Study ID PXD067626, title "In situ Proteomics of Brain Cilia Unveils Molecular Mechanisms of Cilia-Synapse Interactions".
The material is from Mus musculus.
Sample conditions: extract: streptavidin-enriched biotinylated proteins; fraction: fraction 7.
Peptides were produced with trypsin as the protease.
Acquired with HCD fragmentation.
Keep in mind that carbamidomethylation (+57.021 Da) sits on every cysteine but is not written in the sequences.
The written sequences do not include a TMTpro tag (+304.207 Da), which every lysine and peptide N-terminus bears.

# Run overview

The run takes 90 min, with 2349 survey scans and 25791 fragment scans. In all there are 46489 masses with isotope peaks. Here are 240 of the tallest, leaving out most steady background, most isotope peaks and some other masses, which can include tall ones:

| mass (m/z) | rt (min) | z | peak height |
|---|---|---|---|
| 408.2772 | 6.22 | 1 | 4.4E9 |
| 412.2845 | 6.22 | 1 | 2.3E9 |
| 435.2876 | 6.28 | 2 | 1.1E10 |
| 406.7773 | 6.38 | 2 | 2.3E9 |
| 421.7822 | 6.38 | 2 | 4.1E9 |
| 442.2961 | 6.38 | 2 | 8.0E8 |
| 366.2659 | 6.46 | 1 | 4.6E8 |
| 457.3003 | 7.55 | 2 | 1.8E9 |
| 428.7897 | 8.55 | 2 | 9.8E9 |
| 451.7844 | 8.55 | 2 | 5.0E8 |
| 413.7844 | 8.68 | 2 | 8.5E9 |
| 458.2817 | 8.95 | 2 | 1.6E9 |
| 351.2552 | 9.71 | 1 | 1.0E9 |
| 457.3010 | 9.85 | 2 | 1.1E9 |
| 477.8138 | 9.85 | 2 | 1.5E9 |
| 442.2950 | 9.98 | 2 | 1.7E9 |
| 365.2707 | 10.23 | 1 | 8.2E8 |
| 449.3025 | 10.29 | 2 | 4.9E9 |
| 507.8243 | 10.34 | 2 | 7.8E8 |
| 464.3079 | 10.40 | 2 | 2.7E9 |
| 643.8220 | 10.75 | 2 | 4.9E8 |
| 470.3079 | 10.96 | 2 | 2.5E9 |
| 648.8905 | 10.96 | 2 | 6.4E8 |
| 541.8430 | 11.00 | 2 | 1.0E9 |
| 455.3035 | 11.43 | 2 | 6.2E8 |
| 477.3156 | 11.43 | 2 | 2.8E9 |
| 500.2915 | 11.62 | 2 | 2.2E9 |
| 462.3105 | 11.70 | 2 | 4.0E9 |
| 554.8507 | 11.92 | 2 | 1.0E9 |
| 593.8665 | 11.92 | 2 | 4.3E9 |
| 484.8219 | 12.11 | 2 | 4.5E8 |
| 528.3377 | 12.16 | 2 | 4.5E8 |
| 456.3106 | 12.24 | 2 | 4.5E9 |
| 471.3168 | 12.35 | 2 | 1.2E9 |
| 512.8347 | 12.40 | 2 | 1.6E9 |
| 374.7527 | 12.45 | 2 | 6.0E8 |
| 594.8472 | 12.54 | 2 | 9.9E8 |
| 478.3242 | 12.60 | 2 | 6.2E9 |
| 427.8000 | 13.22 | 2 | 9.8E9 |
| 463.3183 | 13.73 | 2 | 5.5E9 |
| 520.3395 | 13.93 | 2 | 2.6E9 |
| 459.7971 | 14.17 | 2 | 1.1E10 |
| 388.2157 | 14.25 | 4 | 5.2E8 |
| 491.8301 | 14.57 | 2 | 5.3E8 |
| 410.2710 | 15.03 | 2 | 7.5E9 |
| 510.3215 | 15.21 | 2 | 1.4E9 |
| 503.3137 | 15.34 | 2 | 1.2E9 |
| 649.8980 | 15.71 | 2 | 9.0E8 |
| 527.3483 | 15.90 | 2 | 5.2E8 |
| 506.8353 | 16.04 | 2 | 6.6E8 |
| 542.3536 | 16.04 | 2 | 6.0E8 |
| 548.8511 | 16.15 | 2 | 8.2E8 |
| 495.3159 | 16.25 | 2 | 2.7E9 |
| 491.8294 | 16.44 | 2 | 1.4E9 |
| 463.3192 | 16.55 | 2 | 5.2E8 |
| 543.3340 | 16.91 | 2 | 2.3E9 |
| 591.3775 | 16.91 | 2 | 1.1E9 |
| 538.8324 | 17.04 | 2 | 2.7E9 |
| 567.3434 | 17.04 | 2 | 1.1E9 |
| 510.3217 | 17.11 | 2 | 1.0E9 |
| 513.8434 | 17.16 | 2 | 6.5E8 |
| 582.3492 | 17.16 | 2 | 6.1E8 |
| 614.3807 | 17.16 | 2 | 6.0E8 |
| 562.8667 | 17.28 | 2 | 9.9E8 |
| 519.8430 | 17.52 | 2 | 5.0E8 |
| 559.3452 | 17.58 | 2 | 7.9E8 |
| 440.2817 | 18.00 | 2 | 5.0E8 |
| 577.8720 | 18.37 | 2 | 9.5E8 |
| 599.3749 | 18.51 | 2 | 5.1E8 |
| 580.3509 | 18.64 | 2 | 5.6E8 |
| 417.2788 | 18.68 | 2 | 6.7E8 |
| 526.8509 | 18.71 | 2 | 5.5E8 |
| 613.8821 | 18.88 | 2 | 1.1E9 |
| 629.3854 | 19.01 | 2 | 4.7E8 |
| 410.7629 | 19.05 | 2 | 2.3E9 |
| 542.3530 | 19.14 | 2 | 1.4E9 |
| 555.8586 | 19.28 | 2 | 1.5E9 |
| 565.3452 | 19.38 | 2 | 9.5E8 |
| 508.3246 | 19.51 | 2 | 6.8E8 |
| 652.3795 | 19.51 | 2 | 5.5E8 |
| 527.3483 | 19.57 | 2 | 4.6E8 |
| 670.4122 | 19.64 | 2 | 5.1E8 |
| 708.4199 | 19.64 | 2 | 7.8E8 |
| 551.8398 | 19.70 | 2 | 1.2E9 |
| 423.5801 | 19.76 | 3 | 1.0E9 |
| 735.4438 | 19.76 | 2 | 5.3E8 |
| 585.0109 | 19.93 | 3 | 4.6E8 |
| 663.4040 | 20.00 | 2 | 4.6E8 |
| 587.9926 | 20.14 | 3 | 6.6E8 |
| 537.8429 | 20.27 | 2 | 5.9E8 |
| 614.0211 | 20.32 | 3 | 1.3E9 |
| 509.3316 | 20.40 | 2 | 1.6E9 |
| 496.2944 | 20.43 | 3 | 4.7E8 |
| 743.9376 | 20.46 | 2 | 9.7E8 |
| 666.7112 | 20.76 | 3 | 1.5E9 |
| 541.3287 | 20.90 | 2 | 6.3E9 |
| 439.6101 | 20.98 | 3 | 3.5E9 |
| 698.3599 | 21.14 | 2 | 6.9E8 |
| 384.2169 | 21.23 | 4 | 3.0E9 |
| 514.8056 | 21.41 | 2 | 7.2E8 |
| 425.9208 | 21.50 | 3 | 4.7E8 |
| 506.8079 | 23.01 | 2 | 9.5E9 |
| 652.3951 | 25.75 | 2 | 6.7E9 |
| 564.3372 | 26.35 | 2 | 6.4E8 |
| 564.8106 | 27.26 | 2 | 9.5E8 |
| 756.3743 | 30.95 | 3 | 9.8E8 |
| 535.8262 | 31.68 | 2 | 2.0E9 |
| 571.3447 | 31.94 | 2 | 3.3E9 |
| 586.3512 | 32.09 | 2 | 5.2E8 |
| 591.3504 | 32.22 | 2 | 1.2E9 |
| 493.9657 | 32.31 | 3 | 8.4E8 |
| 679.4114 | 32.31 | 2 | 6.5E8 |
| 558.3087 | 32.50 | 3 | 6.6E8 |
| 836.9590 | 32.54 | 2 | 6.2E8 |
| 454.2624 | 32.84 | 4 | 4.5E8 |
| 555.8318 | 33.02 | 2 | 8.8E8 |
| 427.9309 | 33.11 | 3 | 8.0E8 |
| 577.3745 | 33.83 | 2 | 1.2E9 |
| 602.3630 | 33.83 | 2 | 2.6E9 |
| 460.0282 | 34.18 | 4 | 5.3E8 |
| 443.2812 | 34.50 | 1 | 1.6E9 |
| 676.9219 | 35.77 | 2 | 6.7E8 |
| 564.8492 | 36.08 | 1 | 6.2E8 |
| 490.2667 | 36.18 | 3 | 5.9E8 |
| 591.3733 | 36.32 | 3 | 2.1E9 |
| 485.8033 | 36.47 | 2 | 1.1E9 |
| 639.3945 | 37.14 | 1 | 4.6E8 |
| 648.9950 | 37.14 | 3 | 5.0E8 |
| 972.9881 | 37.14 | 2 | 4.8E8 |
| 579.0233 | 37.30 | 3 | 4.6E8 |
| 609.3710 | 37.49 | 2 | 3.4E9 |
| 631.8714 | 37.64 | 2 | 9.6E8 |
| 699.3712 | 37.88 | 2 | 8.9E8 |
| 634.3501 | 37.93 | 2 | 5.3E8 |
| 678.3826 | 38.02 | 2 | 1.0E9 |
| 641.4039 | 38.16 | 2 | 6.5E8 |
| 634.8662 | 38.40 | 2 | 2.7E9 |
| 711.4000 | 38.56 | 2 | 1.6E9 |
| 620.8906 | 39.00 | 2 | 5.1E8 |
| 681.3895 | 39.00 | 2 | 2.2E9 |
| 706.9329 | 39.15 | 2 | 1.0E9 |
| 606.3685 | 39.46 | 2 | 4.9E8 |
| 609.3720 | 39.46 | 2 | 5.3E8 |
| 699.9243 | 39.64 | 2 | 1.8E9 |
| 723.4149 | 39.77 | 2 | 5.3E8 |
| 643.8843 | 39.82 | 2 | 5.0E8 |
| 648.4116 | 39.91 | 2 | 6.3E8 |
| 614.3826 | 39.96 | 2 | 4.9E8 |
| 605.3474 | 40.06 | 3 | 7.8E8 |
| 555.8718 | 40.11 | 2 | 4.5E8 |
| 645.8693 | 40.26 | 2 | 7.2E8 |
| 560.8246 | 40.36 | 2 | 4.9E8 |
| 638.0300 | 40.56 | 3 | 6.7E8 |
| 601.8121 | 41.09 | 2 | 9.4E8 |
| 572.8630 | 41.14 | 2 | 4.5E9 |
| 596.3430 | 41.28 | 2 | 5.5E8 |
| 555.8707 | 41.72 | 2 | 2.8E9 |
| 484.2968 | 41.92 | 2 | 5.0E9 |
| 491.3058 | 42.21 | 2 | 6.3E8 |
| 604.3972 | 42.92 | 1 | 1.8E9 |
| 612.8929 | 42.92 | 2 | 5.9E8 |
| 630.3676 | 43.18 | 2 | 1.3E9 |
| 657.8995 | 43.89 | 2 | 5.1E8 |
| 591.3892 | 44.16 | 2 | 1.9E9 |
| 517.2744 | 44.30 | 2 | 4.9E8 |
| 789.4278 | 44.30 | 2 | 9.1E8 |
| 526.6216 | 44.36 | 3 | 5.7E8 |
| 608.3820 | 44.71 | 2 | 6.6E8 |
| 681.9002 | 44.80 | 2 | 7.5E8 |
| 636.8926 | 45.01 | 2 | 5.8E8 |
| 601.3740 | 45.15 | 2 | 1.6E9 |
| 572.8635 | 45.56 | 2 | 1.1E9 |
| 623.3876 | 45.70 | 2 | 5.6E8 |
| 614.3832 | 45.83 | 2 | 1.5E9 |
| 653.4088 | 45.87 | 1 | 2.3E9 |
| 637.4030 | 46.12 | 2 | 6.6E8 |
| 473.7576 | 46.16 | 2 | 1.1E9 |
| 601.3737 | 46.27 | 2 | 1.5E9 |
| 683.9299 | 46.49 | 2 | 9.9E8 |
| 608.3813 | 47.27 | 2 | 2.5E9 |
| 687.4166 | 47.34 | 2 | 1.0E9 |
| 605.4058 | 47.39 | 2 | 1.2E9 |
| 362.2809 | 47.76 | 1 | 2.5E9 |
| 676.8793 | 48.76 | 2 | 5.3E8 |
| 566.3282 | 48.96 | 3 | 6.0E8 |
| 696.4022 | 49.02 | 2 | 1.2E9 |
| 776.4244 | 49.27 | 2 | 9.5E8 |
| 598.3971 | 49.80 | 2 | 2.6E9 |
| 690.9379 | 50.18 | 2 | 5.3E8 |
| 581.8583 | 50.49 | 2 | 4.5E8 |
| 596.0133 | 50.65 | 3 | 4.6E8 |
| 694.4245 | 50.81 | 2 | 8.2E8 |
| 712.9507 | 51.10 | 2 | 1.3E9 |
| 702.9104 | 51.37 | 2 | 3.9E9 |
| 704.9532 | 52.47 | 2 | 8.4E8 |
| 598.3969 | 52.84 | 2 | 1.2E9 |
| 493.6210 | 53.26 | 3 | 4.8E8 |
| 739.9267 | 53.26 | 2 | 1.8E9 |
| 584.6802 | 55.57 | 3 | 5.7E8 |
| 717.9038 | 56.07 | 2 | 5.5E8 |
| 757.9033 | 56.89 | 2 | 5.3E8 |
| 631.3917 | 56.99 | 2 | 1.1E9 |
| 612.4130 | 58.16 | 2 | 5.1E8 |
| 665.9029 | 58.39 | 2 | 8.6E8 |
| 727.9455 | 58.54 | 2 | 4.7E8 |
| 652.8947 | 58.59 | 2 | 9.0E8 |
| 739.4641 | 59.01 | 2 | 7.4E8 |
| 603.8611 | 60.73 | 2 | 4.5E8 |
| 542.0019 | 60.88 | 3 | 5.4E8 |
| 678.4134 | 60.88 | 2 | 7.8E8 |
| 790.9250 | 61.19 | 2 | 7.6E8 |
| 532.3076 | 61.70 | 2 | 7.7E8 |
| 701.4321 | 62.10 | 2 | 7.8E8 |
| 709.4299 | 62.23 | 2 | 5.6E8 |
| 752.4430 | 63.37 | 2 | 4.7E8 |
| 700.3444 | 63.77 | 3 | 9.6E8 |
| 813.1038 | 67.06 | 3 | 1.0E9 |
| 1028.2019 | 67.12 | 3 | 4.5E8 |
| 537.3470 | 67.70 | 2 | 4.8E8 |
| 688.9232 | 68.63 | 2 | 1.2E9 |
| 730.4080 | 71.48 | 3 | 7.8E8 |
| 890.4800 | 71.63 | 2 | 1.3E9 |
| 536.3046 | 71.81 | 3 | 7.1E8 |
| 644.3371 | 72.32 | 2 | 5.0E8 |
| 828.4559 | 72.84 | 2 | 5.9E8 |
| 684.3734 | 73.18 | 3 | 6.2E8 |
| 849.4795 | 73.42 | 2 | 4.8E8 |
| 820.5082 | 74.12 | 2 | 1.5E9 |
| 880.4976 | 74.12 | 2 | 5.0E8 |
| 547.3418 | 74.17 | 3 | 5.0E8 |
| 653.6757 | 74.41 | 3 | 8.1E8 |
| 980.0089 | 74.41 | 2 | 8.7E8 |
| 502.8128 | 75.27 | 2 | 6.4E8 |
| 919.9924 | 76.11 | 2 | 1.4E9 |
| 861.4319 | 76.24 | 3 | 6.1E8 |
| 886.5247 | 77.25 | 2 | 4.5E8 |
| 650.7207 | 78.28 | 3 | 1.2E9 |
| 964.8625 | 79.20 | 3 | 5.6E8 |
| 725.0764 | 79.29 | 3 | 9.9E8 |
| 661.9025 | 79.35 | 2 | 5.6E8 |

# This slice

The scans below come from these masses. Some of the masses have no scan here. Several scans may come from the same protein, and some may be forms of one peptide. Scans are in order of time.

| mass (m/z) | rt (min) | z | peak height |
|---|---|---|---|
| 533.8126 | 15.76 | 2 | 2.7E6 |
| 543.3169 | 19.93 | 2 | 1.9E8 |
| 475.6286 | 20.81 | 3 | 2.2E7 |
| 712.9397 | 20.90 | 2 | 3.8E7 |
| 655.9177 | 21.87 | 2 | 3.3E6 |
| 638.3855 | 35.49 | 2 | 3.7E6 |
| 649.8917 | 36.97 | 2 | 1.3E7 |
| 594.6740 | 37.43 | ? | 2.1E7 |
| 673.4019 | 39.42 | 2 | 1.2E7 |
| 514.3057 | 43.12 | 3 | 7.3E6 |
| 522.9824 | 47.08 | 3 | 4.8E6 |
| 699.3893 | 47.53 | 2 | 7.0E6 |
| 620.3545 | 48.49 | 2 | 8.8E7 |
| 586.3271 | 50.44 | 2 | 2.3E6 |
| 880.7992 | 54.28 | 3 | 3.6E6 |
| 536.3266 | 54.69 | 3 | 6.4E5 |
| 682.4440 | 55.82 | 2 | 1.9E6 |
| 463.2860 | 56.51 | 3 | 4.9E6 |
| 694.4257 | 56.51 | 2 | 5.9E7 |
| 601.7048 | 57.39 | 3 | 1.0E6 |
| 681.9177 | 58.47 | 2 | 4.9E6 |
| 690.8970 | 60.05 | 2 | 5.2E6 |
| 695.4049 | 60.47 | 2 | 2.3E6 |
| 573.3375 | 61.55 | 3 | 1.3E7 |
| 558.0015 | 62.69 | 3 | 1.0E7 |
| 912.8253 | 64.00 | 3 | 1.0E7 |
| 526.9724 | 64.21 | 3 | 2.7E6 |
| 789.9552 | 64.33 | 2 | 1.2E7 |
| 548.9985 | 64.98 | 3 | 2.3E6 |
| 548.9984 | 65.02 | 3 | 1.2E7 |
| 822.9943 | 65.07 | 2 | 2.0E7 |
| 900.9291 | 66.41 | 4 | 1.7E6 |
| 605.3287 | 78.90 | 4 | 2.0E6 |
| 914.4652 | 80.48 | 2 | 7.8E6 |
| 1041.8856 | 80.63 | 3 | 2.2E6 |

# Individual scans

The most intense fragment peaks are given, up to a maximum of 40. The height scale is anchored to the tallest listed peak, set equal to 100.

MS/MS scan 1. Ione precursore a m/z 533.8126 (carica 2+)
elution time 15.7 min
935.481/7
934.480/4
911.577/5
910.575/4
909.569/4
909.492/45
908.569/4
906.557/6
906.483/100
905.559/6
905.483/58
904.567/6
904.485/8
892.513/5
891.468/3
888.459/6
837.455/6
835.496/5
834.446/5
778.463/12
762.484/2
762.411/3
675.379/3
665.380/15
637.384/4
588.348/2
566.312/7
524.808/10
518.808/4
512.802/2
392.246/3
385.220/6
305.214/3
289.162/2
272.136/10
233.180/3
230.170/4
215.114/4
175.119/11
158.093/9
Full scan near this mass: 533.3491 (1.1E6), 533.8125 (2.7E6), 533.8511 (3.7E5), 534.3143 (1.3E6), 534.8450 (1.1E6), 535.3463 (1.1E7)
Annotation: y1 (175.119) | y3 (289.162) | y6 (588.348) | y7 (675.379) | b1 (392.246) | b3 (566.312) | b4 (665.380) | b5 (778.463) | b7 (892.513) | y1-NH3 (158.093) | y2-NH3 (215.114) | y3-NH3 (272.136) | y4-NH3 (385.220) | a4 (637.384) | p-H2O(2+) (524.808) | tag ion (305.214)
ID: SSSVLGGR
Estimated probability: 99%
Protein: RAS guanyl-releasing protein 2 (Rasgrp2, Q9QUG9)

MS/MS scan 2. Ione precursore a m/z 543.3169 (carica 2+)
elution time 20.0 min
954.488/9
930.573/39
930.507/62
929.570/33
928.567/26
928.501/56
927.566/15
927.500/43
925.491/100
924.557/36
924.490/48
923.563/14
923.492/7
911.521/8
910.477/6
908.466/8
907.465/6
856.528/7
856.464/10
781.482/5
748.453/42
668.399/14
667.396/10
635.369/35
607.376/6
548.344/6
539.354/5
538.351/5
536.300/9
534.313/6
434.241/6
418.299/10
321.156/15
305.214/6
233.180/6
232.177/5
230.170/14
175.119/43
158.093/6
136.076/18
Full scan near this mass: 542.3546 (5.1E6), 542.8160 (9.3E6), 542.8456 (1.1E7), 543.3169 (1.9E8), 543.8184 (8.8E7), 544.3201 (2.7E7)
Annotation: y1 (175.119) | b3 (536.300) | b4 (635.369) | b5 (748.453) | b6 (911.521) | y1-NH3 (158.093) | y2-NH3 (321.156) | y3-NH3 (434.241) | a4 (607.376) | p-H2O(2+) (534.313) | imm Y (136.076) | tag ion (305.214)
ID: GSSVLYR
Estimated probability: 95%
Protein: Receptor expression-enhancing protein 2 (Reep2, Q8VCD6)

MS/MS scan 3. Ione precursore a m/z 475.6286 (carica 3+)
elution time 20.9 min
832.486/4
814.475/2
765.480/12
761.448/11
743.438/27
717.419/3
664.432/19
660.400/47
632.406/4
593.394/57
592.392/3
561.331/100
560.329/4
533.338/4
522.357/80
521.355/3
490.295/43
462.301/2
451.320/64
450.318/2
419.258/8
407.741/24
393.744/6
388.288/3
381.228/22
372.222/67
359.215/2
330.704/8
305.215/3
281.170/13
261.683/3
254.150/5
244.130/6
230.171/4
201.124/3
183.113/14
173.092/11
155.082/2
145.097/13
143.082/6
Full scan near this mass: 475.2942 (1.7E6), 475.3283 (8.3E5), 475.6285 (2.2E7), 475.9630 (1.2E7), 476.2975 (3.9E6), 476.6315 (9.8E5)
Annotation: y1 (451.320) | y2 (522.357) | y2(2+) (261.683) | y3 (593.394) | y4 (664.432) | y5 (765.480) | b1 (419.258) | b2 (490.295) | b3 (561.331) | b4 (660.400) | b5 (761.448) | b6 (832.486) | b5-H2O (743.438) | b6-H2O (814.475) | a2 (462.301) | a3 (533.338) | a4 (632.406) | internal AA (143.082) | internal TA-CO (145.097) | internal TA-H2O (155.082) | internal TA (173.092) | internal VT-H2O (183.113) | internal VT (201.124) | internal TAA (244.130) | tag ion (305.215)
ID: NAAVTAAAK
Estimated probability: 99%
Protein: Receptor expression-enhancing protein 2 (Reep2, Q8VCD6)

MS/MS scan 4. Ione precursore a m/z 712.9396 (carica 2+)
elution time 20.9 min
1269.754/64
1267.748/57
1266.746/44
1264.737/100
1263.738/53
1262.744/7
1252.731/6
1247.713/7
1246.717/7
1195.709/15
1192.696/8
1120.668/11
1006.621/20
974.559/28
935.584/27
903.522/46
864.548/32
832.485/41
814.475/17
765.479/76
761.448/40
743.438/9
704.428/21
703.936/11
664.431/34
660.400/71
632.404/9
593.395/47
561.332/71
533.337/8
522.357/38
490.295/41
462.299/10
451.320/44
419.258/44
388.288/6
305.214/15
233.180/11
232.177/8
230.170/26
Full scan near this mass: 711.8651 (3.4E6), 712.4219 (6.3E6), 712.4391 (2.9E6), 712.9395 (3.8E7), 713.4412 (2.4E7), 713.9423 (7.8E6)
The same neutral mass as scan 3, at another charge and at about the same time. Shared peaks include that scan's b4, b5, b6, y1, y2, y3, y4 and y5.
Annotation: y1 (451.320) | y2 (522.357) | y3 (593.395) | y4 (664.431) | y5 (765.479) | y6 (864.548) | y7 (935.584) | y8 (1006.621) | b1 (419.258) | b2 (490.295) | b3 (561.332) | b4 (660.400) | b5 (761.448) | b6 (832.485) | b7 (903.522) | b8 (974.559) | b5-H2O (743.438) | b6-H2O (814.475) | a2 (462.299) | a3 (533.337) | a4 (632.404) | p-H2O(2+) (703.936) | p-NH3(2+) (704.428) | tag ion (305.214)
ID: NAAVTAAAK
Estimated probability: 99%
Protein: Receptor expression-enhancing protein 2 (Reep2, Q8VCD6)

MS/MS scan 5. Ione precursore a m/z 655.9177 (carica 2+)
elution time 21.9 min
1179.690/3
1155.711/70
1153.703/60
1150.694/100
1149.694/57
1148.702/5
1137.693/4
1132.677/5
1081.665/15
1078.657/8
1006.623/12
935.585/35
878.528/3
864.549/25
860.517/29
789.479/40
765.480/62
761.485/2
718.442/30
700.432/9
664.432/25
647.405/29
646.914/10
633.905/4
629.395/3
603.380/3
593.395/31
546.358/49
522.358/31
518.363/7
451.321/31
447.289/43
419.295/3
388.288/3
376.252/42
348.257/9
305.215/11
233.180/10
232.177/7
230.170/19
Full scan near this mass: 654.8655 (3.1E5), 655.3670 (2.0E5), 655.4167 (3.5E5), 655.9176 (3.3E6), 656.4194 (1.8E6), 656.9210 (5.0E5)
Relative to scan 3, the neutral mass is about 114.04 Da lighter. Shared peaks include that scan's y1, y2, y3, y4 and y5. Shifted by that mass: that scan's b2 to 376.252 (b1 here), b3 to 447.289 (b2 here), b4 to 546.358 (b3 here), b5 to 647.405 (b4 here), b6 to 718.442 (b5 here).
Annotation: y1 (451.321) | y2 (522.358) | y3 (593.395) | y4 (664.432) | y5 (765.480) | y6 (864.549) | y7 (935.585) | b1 (376.252) | b2 (447.289) | b3 (546.358) | b4 (647.405) | b5 (718.442) | b6 (789.479) | b7 (860.517) | b4-H2O (629.395) | b5-H2O (700.432) | a1 (348.257) | a2 (419.295) | a3 (518.363) | a6 (761.485) | p-H2O(2+) (646.914) | tag ion (305.215)
ID: AAVTAAAK
Estimated probability: 99%
Protein: Receptor expression-enhancing protein 2 (Reep2, Q8VCD6)

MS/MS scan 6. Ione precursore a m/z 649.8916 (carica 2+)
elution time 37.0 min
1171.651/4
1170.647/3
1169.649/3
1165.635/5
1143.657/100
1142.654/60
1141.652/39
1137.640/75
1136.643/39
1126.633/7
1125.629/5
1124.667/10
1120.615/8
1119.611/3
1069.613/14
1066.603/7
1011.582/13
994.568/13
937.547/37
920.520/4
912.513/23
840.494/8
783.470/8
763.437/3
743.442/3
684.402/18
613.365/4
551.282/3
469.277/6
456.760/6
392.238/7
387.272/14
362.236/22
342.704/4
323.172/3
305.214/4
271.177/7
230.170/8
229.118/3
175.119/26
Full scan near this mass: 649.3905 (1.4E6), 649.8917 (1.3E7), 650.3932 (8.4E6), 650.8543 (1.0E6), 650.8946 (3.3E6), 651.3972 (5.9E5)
Annotation: y1 (175.119) | y3 (387.272) | y7 (743.442) | y8 (840.494) | y9 (937.547) | y9(2+) (469.277) | b1 (362.236) | b4 (613.365) | b5 (684.402) | b6 (783.470) | b7 (912.513) | b8 (1011.582) | b9 (1124.667) | y2-NH3 (271.177) | y9-NH3 (920.520) | internal PPGA (323.172) | internal PPGAVE (551.282) | tag ion (305.214)
ID: GPPGAVEVIR
Estimated probability: 99%
Protein: Neurexin-2 (Nrxn2, E9Q7X7)

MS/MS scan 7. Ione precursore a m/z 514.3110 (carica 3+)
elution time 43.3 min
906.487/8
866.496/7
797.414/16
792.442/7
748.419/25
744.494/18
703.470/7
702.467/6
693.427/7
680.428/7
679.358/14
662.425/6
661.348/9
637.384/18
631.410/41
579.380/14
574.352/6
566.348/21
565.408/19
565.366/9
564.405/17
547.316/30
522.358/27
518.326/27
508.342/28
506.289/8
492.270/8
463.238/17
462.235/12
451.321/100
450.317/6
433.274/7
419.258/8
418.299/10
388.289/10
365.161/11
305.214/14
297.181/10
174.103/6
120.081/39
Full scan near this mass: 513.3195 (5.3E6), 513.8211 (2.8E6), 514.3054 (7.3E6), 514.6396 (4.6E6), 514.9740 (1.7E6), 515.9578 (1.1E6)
Annotation: y1 (451.321) | y2 (522.358) | y3 (579.380) | y4 (680.428) | b1 (418.299) | b4 (748.419) | tag ion (305.214)
ID: INTDITGAK
Estimated probability: 99%
Protein: Zinc finger protein 644 (Zfp644, E9QA22)

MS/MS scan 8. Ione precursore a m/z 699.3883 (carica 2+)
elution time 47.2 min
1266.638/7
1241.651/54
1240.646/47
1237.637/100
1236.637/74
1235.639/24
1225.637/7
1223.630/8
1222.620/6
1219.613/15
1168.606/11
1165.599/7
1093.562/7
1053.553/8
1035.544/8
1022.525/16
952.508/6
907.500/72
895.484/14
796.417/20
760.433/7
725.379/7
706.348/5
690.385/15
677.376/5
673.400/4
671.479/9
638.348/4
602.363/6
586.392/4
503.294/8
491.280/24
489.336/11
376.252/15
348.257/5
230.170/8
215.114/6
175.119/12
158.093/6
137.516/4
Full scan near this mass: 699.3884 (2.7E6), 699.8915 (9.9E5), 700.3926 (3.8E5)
Annotation: y1 (175.119) | y5 (503.294) | y6 (602.363) | y7 (673.400) | y8 (760.433) | y9 (907.500) | y10 (1022.525) | b1 (376.252) | b2 (491.280) | b3 (638.348) | b4 (725.379) | b5 (796.417) | b6 (895.484) | b7 (952.508) | b8 (1053.553) | y1-NH3 (158.093) | y2-NH3 (215.114) | b8-H2O (1035.544) | a1 (348.257) | p-H2O(2+) (690.385)
ID: ADFSAVGTIGR
Estimated probability: 99%
Protein: PH domain leucine-rich repeat-containing protein phosphatase 1 (Phlpp1, Q8CHE4)

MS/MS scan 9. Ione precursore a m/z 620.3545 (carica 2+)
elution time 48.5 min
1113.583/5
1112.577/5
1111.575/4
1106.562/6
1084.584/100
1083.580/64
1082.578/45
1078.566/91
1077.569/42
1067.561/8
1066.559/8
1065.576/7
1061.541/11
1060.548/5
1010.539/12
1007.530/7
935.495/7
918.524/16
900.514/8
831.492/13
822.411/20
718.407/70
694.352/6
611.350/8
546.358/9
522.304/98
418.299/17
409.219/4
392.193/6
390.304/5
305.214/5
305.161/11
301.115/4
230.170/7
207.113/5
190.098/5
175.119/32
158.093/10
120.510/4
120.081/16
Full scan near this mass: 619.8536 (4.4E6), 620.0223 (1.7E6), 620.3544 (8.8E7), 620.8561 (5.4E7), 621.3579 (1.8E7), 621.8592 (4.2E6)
Annotation: y1 (175.119) | y3 (409.219) | y4 (522.304) | y6 (694.352) | y7 (822.411) | b1 (418.299) | b2 (546.358) | b4 (718.407) | b5 (831.492) | b6 (918.524) | y1-NH3 (158.093) | y2-NH3 (305.161) | y3-NH3 (392.193) | b6-H2O (900.514) | a1 (390.304) | p-H2O(2+) (611.350) | internal QGD (301.115) | imm F (120.081) | tag ion (305.214)
ID: LQGDLSFR
Estimated probability: 99%
Protein: Neurexin-2 (Nrxn2, E9Q7X7)

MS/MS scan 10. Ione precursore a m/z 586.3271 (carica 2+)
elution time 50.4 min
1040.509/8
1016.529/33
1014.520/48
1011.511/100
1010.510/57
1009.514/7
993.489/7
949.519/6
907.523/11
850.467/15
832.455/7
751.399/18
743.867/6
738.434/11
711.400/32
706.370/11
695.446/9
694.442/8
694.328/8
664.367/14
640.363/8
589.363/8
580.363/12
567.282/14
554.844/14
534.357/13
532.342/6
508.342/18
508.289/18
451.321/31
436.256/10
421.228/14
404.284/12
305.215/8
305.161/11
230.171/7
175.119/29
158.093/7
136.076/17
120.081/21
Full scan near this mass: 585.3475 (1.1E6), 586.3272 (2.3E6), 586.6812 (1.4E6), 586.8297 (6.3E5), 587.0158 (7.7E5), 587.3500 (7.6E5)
Annotation: y1 (175.119) | y4 (508.289) | b1 (436.256) | b3 (664.367) | b4 (751.399) | b5 (850.467) | y1-NH3 (158.093) | y2-NH3 (305.161) | b5-H2O (832.455) | imm F (120.081) | tag ion (305.215)
ID: MVESVFR
Estimated probability: 90%
Protein: RAS guanyl-releasing protein 2 (Rasgrp2, Q9QUG9)

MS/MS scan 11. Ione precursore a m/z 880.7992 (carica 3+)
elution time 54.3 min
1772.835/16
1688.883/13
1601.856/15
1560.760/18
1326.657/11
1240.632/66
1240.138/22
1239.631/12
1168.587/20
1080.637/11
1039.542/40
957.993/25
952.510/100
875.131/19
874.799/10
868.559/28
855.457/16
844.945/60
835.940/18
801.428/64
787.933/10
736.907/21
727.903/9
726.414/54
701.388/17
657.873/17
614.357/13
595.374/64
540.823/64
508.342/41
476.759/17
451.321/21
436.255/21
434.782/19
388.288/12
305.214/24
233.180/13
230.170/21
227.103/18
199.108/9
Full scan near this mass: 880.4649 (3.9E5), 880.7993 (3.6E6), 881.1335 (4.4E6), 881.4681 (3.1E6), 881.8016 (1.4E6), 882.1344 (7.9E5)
Annotation: y1 (451.321) | y2 (508.342) | y3 (595.374) | y4 (726.414) | y5 (855.457) | y6 (952.510) | y6(2+) (476.759) | y7 (1039.542) | y8 (1168.587) | y9 (1239.631) | y10 (1326.657) | y12 (1560.760) | y14 (1772.835) | b1 (436.255) | b2 (868.559) | b2(2+) (434.782) | b4 (1080.637) | b4(2+) (540.823) | b5(2+) (614.357) | b6(2+) (657.873) | b7(2+) (701.388) | b8(2+) (736.907) | b9 (1601.856) | b9(2+) (801.428) | b10 (1688.883) | b10(2+) (844.945) | b12(2+) (957.993) | b8-H2O(2+) (727.903) | b10-H2O(2+) (835.940) | p-H2O(3+) (874.799) | p-NH3(3+) (875.131) | internal PE-CO (199.108) | internal PE (227.103) | tag ion (305.214)
ID: MKPDFSSAESPEMSGK
Estimated probability: 99%
Protein: Dehydrogenase/reductase SDR family member 1 (Dhrs1, Q99L04)

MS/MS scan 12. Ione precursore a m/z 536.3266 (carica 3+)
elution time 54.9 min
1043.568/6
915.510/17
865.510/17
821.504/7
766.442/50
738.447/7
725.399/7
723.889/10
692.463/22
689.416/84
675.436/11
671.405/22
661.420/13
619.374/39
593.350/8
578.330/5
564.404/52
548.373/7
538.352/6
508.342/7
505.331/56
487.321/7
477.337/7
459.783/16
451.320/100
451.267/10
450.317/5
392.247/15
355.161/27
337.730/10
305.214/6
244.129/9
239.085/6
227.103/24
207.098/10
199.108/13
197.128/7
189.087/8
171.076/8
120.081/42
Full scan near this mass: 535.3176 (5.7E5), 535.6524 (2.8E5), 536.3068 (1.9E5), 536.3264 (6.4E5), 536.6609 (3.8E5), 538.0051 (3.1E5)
Annotation: y1 (451.320) | y2 (564.404) | y3 (692.463) | y4 (821.504) | y5(2+) (459.783) | b1 (392.247) | b2 (505.331) | b4 (689.416) | b6 (915.510) | b7 (1043.568) | y3-NH3 (675.436) | y5-NH3(2+) (451.267) | b2-H2O (487.321) | b4-H2O (671.405) | a2 (477.337) | a4 (661.420) | internal PE-CO (199.108) | internal PE (227.103) | internal PEQ (355.161) | tag ion (305.214)
ID: SLPSPEQLK
Estimated probability: 99%
Protein: 1-phosphatidylinositol 4,5-bisphosphate phosphodiesterase delta-1 (Plcd1, Q8R3B1)

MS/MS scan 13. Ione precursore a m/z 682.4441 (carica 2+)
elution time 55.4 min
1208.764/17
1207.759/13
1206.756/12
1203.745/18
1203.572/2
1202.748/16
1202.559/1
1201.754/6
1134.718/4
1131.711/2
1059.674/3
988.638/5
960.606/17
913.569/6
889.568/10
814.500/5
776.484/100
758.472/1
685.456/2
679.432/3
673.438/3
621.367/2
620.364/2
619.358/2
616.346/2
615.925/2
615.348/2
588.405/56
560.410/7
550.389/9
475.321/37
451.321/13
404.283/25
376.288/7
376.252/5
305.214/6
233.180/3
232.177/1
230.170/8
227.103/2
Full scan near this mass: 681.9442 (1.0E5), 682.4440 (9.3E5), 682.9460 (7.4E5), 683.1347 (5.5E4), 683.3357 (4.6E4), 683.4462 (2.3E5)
Annotation: y1 (451.321) | y2 (550.389) | y3 (679.432) | y4 (776.484) | y5 (889.568) | y6 (960.606) | b1 (404.283) | b2 (475.321) | b3 (588.405) | b4 (685.456) | b5 (814.500) | b6 (913.569) | y4-H2O (758.472) | a1 (376.288) | a3 (560.410) | p-H2O(2+) (673.438) | internal PE (227.103) | tag ion (305.214)
ID: VAIPEVK
Estimated probability: 99%
Protein: Serine/threonine-protein kinase WNK1 (Wnk1, P83741)

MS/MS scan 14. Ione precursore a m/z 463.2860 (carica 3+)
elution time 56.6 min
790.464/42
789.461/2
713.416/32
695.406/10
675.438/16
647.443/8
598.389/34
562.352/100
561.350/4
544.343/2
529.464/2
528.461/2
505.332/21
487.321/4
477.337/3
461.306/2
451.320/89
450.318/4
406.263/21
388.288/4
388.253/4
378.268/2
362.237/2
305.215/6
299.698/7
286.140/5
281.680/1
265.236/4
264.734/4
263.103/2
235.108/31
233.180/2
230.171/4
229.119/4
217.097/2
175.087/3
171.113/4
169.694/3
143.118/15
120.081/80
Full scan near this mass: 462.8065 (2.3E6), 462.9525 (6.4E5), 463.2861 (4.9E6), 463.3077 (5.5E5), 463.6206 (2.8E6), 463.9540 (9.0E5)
Annotation: y1 (451.320) | y2 (598.389) | y2(2+) (299.698) | y3 (713.416) | b1 (406.263) | b2 (505.332) | b3 (562.352) | b4 (675.438) | b5 (790.464) | y3-H2O (695.406) | b2-H2O (487.321) | b3-H2O (544.343) | a1 (378.268) | a2 (477.337) | a4 (647.443) | internal GI-CO (143.118) | internal GI (171.113) | internal ID (229.119) | internal DF-CO (235.108) | internal DF (263.103) | internal GID (286.140) | imm F (120.081) | tag ion (305.215)
ID: TVGIDFK
Estimated probability: 99%
Protein: Ras-related protein Rab-3A (Rab3a, P63011) (or a close relative)

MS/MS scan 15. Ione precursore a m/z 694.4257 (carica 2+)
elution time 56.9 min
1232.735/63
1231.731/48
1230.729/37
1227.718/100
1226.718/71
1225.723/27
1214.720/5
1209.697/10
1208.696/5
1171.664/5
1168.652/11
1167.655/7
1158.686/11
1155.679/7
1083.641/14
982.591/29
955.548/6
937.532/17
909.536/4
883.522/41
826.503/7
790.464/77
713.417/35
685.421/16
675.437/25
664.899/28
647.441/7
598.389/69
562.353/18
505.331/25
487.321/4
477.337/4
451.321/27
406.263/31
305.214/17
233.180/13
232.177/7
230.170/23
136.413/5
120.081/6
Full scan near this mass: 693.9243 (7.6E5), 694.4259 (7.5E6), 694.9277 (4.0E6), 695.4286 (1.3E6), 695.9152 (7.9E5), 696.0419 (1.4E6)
Same neutral mass as scan 14, at another charge and at about the same time. Recurring here: that scan's b1, b2, b3, b4, b5, y1, y2 and y3.
Annotation: y1 (451.321) | y2 (598.389) | y3 (713.417) | y4 (826.503) | y5 (883.522) | y6 (982.591) | b1 (406.263) | b2 (505.331) | b3 (562.353) | b4 (675.437) | b5 (790.464) | b6 (937.532) | b2-H2O (487.321) | a2 (477.337) | a4 (647.441) | a6 (909.536) | p-H2O(2+) (685.421) | imm F (120.081) | tag ion (305.214)
ID: TVGIDFK
Estimated probability: 99%
Protein: Ras-related protein Rab-3A (Rab3a, P63011) (or a close relative)

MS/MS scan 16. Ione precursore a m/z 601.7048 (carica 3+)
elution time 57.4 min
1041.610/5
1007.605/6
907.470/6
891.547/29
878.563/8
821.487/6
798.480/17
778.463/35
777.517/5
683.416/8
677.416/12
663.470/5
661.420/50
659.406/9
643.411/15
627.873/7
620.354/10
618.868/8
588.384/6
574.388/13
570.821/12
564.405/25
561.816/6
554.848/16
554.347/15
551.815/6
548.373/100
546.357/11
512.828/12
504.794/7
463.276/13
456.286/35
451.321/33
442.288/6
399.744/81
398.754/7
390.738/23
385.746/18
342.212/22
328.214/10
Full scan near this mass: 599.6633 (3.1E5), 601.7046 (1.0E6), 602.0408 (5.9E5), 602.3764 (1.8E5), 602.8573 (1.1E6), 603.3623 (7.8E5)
Annotation: y1 (451.321) | y2 (564.405) | y3 (663.470) | y4 (777.517) | y5 (878.563) | y6 (1007.605) | b2 (546.357) | b3 (683.416) | b3(2+) (342.212) | b4(2+) (398.754) | b5(2+) (463.276) | b7(2+) (570.821) | b8(2+) (620.354) | b6-H2O(2+) (504.794) | b7-H2O(2+) (561.816)
ID: QLHLETNVLK
Estimated probability: 99%
Protein: A-kinase anchor protein SPHKAP (Sphkap, Q6NSW3)
Likely interfering peptide: LGVSHIITEPK (3+), giving y2 (548.373) | b3 (574.388) | b4 (661.420) | y3 (677.416) | y4 (778.463) | b5 (798.480) | y5 (891.547)

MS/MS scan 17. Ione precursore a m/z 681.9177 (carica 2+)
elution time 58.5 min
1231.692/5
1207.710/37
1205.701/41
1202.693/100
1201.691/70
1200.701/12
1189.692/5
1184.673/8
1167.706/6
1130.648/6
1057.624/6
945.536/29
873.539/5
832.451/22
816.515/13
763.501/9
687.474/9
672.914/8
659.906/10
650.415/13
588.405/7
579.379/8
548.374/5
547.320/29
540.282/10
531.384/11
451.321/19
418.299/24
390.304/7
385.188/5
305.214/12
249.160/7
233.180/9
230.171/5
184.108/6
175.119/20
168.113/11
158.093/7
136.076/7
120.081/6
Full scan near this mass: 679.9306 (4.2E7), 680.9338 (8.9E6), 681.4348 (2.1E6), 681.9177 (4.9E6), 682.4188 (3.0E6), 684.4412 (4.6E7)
Annotation: y1 (175.119) | y5 (547.320) | y8 (832.451) | y9 (945.536) | b1 (418.299) | b2 (531.384) | b3 (588.405) | b4 (687.474) | b5 (816.515) | b6 (873.539) | y1-NH3 (158.093) | b8-H2O (1057.624) | a1 (390.304) | p-H2O(2+) (672.914) | tag ion (305.214)
ID: LLGVEGTTLR
Estimated probability: 99%
Protein: Unconventional myosin-Ic (Myo1c, Q9WTI7)

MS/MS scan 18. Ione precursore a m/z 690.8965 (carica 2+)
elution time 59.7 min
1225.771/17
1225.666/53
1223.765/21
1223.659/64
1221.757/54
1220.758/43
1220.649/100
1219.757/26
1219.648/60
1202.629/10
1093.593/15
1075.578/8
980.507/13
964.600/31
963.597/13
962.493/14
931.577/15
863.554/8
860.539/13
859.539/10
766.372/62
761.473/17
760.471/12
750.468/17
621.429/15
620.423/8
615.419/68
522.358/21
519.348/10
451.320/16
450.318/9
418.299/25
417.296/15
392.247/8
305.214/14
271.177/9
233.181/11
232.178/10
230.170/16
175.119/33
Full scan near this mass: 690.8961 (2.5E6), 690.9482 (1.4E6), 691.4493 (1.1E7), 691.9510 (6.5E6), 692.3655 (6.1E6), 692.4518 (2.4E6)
Annotation: y1 (175.119) | y5 (615.419) | b1 (392.247) | b4 (766.372) | b6 (980.507) | b7 (1093.593) | y2-NH3 (271.177) | b6-H2O (962.493) | b7-H2O (1075.578) | tag ion (305.214)
ID: SMQDLTLIR
Estimated probability: 99%
Protein: Receptor expression-enhancing protein 2 (Reep2, Q8VCD6)

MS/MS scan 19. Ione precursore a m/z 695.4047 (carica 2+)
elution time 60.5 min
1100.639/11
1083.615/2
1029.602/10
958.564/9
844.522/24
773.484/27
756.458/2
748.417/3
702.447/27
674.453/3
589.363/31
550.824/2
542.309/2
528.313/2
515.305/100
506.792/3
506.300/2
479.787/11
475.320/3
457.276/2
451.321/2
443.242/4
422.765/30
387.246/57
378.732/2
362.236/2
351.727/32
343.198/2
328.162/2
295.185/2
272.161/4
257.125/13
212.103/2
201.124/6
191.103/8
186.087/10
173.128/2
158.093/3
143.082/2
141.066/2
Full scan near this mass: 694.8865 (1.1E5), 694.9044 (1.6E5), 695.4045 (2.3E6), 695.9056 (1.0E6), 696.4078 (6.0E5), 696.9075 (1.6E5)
Annotation: y2 (191.103) | b1 (362.236) | b2 (475.320) | b3 (589.363) | b4 (702.447) | b5 (773.484) | b6 (844.522) | b7 (958.564) | b8 (1029.602) | b9 (1100.639) | y3-H2O (272.161) | y4-H2O (343.198) | b5-NH3 (756.458) | b9-NH3 (1083.615) | a4 (674.453) | internal AAN (257.125) | internal AANA (328.162)
ID: GLNLAANAAVTA
Estimated probability: 99%
Protein: Receptor expression-enhancing protein 2 (Reep2, Q8VCD6)

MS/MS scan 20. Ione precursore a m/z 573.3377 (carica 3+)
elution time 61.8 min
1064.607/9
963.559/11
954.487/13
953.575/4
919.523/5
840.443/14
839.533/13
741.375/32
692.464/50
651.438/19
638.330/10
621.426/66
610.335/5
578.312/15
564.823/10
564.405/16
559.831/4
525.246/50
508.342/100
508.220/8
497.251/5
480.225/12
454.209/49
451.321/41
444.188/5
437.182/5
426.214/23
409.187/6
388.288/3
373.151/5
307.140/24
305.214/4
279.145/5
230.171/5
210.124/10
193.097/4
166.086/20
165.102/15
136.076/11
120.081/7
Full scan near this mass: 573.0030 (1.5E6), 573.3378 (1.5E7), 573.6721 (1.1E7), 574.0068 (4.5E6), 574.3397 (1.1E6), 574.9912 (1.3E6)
Annotation: y1 (451.321) | y2 (564.405) | y3 (651.438) | b3 (578.312) | b4 (741.375) | b5 (840.443) | b6 (954.487) | imm Y (136.076) | tag ion (305.214)
ID: SADYVNLSLK
Estimated probability: 99%
Protein: Neurexin-2 (Nrxn2, E9Q7X7)

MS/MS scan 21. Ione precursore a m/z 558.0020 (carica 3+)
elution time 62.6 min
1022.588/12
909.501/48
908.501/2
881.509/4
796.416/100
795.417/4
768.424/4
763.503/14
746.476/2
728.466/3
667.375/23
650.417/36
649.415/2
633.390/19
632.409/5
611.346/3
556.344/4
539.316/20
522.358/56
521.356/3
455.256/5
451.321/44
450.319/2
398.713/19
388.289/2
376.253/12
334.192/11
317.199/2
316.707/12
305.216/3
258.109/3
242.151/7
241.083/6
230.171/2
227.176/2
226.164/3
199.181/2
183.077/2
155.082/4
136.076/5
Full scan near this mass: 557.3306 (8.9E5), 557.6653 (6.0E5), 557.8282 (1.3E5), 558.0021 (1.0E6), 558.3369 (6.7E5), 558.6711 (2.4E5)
Annotation: y1 (451.321) | y1(2+) (226.164) | y2 (522.358) | y3 (650.417) | y4 (763.503) | b1 (376.253) | b3 (667.375) | b4 (796.416) | b5 (909.501) | b6 (1022.588) | y3-H2O (632.409) | y3-NH3 (633.390) | y3-NH3(2+) (317.199) | y4-NH3 (746.476) | a4 (768.424) | a5 (881.509) | internal LI-CO (199.181) | internal LI (227.176) | internal IQ (242.151) | imm Y (136.076) | tag ion (305.216)
ID: AQYELIQAK
Estimated probability: 25%
Other contenders: AQYELIAQK (25%); AQYEIIAQK (25%)

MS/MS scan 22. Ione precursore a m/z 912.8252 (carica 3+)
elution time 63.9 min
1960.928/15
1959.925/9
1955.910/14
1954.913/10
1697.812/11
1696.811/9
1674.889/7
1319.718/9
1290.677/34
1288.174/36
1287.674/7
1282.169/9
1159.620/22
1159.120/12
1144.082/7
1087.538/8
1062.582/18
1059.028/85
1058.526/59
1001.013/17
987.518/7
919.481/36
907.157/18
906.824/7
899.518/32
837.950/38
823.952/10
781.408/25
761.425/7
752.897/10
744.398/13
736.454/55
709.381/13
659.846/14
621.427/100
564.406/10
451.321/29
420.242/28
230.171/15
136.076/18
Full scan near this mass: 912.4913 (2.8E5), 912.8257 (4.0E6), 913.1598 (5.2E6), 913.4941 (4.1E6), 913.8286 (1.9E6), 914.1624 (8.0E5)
Annotation: y1 (451.321) | y2 (564.406) | y3 (621.427) | y4 (736.454) | y5 (899.518) | y6 (1062.582) | y9 (1319.718) | y18(2+) (1159.120) | b1 (420.242) | b4 (761.425) | b9(2+) (659.846) | b10(2+) (709.381) | b11(2+) (752.897) | b12(2+) (781.408) | b13 (1674.889) | b13(2+) (837.950) | b14(2+) (919.481) | b15(2+) (1001.013) | b16(2+) (1058.526) | b4-NH3 (744.398) | p-H2O(3+) (906.824) | p-NH3(3+) (907.157) | imm Y (136.076) | b16(2+) 13C (1059.028) | y18(2+) 13C (1159.620)
ID: DQGRPFQGQVSGLYYN(deam)GLK
Estimated probability: 99%
Protein: Neurexin-2 (Nrxn2, E9Q7X7)

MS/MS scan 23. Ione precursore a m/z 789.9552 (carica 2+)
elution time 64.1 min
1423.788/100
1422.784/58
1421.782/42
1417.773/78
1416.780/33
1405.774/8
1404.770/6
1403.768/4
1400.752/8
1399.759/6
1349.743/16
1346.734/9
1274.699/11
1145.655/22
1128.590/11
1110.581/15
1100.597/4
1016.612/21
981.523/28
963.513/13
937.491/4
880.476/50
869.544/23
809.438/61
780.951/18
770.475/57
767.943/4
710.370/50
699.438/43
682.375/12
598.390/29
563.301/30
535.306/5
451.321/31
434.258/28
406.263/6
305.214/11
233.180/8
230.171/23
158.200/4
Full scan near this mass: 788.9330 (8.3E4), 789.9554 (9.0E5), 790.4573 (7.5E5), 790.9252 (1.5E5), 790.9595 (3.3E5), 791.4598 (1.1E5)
Annotation: y1 (451.321) | y2 (598.390) | y3 (699.438) | y4 (770.475) | y5 (869.544) | y6 (1016.612) | y7 (1145.655) | b1 (434.258) | b2 (563.301) | b3 (710.370) | b4 (809.438) | b5 (880.476) | b6 (981.523) | b7 (1128.590) | b6-H2O (963.513) | b7-H2O (1110.581) | a1 (406.263) | a2 (535.306) | a3 (682.375) | a7 (1100.597) | p-H2O(2+) (780.951) | tag ion (305.214)
ID: EEFVATFK
Estimated probability: 99%
Protein: Neurexin-2 (Nrxn2, E9Q7X7)

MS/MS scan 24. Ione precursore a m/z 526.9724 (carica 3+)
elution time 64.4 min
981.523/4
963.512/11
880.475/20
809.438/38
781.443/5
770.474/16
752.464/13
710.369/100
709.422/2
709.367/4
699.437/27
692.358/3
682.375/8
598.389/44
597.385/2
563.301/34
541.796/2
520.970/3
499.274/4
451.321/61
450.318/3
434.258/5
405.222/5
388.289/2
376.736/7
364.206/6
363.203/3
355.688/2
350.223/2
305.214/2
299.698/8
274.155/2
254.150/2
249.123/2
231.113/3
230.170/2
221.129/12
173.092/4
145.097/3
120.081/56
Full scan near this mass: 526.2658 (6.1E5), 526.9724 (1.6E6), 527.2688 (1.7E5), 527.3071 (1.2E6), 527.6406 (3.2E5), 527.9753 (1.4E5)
Same neutral mass as scan 23, in a different charge state and at about the same time. Shared peaks include that scan's b3, b4, b5, b6, y1, y2, y3 and y4.
Annotation: y1 (451.321) | y2 (598.389) | y2(2+) (299.698) | y3 (699.437) | y3(2+) (350.223) | y4 (770.474) | b1 (434.258) | b2 (563.301) | b3 (710.369) | b4 (809.438) | b5 (880.475) | b6 (981.523) | y4-H2O (752.464) | y4-H2O(2+) (376.736) | b3-H2O (692.358) | b6-H2O (963.512) | a3 (682.375) | a4 (781.443) | p-H2O(3+) (520.970) | internal AT-CO (145.097) | internal AT (173.092) | internal TF-CO (221.129) | internal TF-H2O (231.113) | internal TF (249.123) | imm F (120.081) | tag ion (305.214)
ID: EEFVATFK
Estimated probability: 99%
Protein: Neurexin-2 (Nrxn2, E9Q7X7)

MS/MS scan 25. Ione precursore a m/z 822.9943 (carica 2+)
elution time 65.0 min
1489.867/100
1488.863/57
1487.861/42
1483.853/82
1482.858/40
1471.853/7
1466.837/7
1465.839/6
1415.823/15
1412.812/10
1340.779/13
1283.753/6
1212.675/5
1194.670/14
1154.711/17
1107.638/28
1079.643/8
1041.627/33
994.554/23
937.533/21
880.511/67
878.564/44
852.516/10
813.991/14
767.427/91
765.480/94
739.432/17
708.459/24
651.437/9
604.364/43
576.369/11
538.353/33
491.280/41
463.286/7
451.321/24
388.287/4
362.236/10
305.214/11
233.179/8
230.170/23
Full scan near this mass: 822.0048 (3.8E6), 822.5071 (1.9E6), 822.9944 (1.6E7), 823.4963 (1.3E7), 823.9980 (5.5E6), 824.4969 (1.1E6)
Annotation: y1 (451.321) | y2 (538.353) | y3 (651.437) | y4 (708.459) | y5 (765.480) | y6 (878.564) | y7 (1041.627) | y8 (1154.711) | y9 (1283.753) | b1 (362.236) | b2 (491.280) | b3 (604.364) | b4 (767.427) | b5 (880.511) | b6 (937.533) | b7 (994.554) | b8 (1107.638) | b9 (1194.670) | a2 (463.286) | a3 (576.369) | a4 (739.432) | a5 (852.516) | a8 (1079.643) | p-H2O(2+) (813.991) | tag ion (305.214)
ID: GELYIGGLSK
Estimated probability: 99%
Protein: Neurexin-2 (Nrxn2, E9Q7X7)

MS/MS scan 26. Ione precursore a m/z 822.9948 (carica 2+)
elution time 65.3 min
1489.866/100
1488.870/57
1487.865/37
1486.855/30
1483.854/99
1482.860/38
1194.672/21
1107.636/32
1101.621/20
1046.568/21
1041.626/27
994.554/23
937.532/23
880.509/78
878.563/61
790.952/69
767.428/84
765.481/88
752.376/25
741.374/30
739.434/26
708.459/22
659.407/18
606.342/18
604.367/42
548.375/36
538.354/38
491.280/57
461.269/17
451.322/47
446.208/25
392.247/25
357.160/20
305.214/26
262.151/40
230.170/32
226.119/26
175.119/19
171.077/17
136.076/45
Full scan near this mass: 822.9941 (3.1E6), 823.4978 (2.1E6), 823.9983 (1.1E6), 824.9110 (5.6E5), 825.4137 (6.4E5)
The same precursor as scan 25 and at about the same time. The peaks in common include that scan's b8, b9, y1, y2, y4, y5, y6 and y7.
Annotation: y1 (451.322) | y2 (538.354) | y4 (708.459) | y5 (765.481) | y6 (878.563) | y7 (1041.626) | b2 (491.280) | b3 (604.367) | b4 (767.428) | b5 (880.509) | b6 (937.532) | b7 (994.554) | b8 (1107.636) | b9 (1194.672) | a4 (739.434) | imm Y (136.076) | tag ion (305.214)
ID: GELYIGGLSK
Estimated probability: 99%
Protein: Neurexin-2 (Nrxn2, E9Q7X7)

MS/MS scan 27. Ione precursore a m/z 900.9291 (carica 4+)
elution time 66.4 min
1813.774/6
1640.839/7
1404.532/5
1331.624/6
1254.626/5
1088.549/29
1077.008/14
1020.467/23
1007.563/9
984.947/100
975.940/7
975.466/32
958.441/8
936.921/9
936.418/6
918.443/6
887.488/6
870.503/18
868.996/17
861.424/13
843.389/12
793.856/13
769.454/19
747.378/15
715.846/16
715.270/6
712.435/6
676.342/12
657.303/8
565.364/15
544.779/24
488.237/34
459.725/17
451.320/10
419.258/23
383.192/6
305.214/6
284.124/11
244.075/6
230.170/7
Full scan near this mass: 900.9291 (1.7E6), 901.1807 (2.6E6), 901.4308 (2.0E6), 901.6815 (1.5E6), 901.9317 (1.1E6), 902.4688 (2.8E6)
Annotation: y1 (451.320) | y3 (565.364) | y4 (712.435) | y5 (769.454) | y6 (870.503) | y7 (1007.563) | y9 (1254.626) | y12(2+) (793.856) | y13(2+) (843.389) | y15(2+) (936.418) | y16(2+) (984.947) | y17(2+) (1020.467) | y18(2+) (1077.008) | b1 (419.258) | b3 (676.342) | b4 (747.378) | b5 (861.424) | b6 (918.443) | b7 (975.466) | b8 (1088.549) | y16-H2O(2+) (975.940) | b7-NH3 (958.441) | b10-H2O (1331.624) | internal PGE (284.124) | internal PGEV (383.192) | tag ion (305.214) | y15(2+) 13C (936.921)
ID: NPCANGGLCTVLAPGEVGCDCSHTGFGGK
Estimated probability: 99%
Protein: Neurexin-2 (Nrxn2, E9Q7X7)

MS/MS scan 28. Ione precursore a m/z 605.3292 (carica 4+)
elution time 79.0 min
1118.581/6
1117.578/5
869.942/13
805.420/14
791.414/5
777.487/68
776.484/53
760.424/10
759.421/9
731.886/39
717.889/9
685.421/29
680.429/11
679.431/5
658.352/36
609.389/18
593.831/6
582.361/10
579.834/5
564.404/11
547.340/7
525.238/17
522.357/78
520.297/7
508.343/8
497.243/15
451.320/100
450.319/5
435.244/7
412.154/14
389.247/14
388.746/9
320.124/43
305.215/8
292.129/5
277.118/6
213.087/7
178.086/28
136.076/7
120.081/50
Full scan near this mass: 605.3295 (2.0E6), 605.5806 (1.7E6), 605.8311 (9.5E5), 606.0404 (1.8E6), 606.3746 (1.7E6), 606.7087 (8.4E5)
Annotation: y1 (451.320) | y2 (522.357) | y3 (609.389) | y4 (680.429) | b5(2+) (435.244) | b7(2+) (520.297) | b8(2+) (593.831) | b9(2+) (658.352) | b10(2+) (731.886) | b11(2+) (805.420) | b12(2+) (869.942) | internal FE (277.118) | imm F (120.081) | tag ion (305.215)
ID: QLADHLGFEFFEASAK
Estimated probability: 99%
Protein: Ras-related protein Rab-3A (Rab3a, P63011)

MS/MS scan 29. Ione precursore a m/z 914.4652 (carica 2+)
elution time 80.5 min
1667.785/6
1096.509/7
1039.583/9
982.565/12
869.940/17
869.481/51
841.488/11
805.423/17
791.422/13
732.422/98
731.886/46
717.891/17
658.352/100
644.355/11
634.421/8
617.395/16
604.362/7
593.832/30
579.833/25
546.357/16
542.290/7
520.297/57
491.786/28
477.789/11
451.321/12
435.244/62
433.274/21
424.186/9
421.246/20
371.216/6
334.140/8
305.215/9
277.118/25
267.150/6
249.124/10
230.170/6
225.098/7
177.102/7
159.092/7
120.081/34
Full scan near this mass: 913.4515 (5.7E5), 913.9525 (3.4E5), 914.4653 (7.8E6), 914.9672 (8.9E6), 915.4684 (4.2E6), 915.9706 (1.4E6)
Relative to scan 28, this peptide measures about 590.37 Da lighter. The peaks in common include that scan's b7(2+), b8(2+), b9(2+), b10(2+), b11(2+) and b12(2+).
Annotation: y9 (1096.509) | b1 (433.274) | b2 (546.357) | b3 (617.395) | b4 (732.422) | b5 (869.481) | b6 (982.565) | b6(2+) (491.786) | b7 (1039.583) | b7(2+) (520.297) | b8(2+) (593.832) | b9(2+) (658.352) | b10(2+) (731.886) | b11(2+) (805.423) | b12(2+) (869.940) | a5 (841.488) | internal FE-CO (249.124) | internal FE (277.118) | internal GFE (334.140) | internal FEF (424.186) | imm F (120.081) | tag ion (305.215)
ID: QLADHLGFEFFEA
Estimated probability: 99%
Protein: Ras-related protein Rab-3A (Rab3a, P63011)

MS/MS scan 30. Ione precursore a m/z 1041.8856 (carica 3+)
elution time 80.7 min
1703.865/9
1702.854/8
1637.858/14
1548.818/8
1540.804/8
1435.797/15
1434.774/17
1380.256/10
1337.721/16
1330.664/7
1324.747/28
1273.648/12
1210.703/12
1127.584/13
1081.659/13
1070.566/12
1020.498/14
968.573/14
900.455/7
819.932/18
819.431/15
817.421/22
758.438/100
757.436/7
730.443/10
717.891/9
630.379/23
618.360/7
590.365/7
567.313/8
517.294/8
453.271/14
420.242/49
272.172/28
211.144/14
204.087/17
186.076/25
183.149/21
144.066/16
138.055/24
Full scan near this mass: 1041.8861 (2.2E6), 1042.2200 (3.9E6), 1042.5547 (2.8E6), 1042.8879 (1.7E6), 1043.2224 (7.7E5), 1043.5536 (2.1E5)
Annotation: -
ID: unknown

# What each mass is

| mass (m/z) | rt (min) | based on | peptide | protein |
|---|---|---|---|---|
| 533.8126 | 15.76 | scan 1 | SSSVLGGR | Rasgrp2 |
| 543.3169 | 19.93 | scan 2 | GSSVLYR | Reep2 |
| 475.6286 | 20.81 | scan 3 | NAAVTAAAK | Reep2 |
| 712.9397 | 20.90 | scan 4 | NAAVTAAAK | Reep2 |
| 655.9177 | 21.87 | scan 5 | AAVTAAAK | Reep2 |
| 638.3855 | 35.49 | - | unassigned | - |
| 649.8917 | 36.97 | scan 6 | GPPGAVEVIR | Nrxn2 |
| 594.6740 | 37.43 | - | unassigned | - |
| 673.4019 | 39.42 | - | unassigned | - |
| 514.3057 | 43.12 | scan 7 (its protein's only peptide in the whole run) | INTDITGAK | Zfp644 (rests on one peptide) |
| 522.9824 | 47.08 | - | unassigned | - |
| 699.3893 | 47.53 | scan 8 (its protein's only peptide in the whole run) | ADFSAVGTIGR | Phlpp1 (rests on one peptide) |
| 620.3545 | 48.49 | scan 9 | LQGDLSFR | Nrxn2 |
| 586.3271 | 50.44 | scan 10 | MVESVFR | Rasgrp2 |
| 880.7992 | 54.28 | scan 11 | MKPDFSSAESPEMSGK | Dhrs1 |
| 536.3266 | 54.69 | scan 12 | SLPSPEQLK | Plcd1 |
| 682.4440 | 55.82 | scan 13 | VAIPEVK | Wnk1 |
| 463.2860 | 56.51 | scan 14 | TVGIDFK | Rab3a (or a close relative) |
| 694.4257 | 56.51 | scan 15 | TVGIDFK | Rab3a (or a close relative) |
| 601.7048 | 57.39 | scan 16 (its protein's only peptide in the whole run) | QLHLETNVLK | Sphkap (rests on one peptide) |
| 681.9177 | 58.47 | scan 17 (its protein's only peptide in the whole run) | LLGVEGTTLR | Myo1c (rests on one peptide) |
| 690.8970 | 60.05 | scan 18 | SMQDLTLIR | Reep2 |
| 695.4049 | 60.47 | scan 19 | GLNLAANAAVTA | Reep2 |
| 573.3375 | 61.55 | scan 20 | SADYVNLSLK | Nrxn2 |
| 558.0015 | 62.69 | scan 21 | AQYELIQAK (only a guess) | - |
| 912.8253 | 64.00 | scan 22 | DQGRPFQGQVSGLYYN(deam)GLK | Nrxn2 |
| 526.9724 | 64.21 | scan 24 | EEFVATFK | Nrxn2 |
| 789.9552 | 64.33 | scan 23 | EEFVATFK | Nrxn2 |
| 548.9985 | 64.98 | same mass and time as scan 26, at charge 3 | GELYIGGLSK | Nrxn2 |
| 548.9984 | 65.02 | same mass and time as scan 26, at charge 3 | GELYIGGLSK | Nrxn2 |
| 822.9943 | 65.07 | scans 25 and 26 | GELYIGGLSK | Nrxn2 |
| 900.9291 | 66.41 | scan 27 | NPCANGGLCTVLAPGEVGCDCSHTGFGGK | Nrxn2 |
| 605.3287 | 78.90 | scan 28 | QLADHLGFEFFEASAK | Rab3a |
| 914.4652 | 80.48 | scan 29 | QLADHLGFEFFEA | Rab3a |
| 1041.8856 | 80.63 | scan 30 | unassigned | - |

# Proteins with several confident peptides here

- Scans 1 and 10: 2 peptides of RAS guanyl-releasing protein 2 (Rasgrp2, Q9QUG9). These scans cover residues 430-436 and 487-494 of its 608 residues.
- Scans 2, 3, 4, 5, 18 and 19: 5 peptides of Receptor expression-enhancing protein 2 (Reep2, Q8VCD6). These scans cover residues 83-89, 125-139 and 152-160 of its 254 residues.
- Scans 6, 9, 20, 22, 23, 24, 25, 26 and 27: 7 peptides of Neurexin-2 (Nrxn2, E9Q7X7). These scans cover residues 211-239, 286-293, 333-342, 478-485, 1037-1046, 1301-1319 and 1619-1628 of its 1710 residues.
- Scans 14, 15, 28 and 29: 3 peptides of Ras-related protein Rab-3A (Rab3a, P63011). These scans cover residues 54-60 and 152-167 of its 220 residues. 1 of the peptides could also come from a close relative.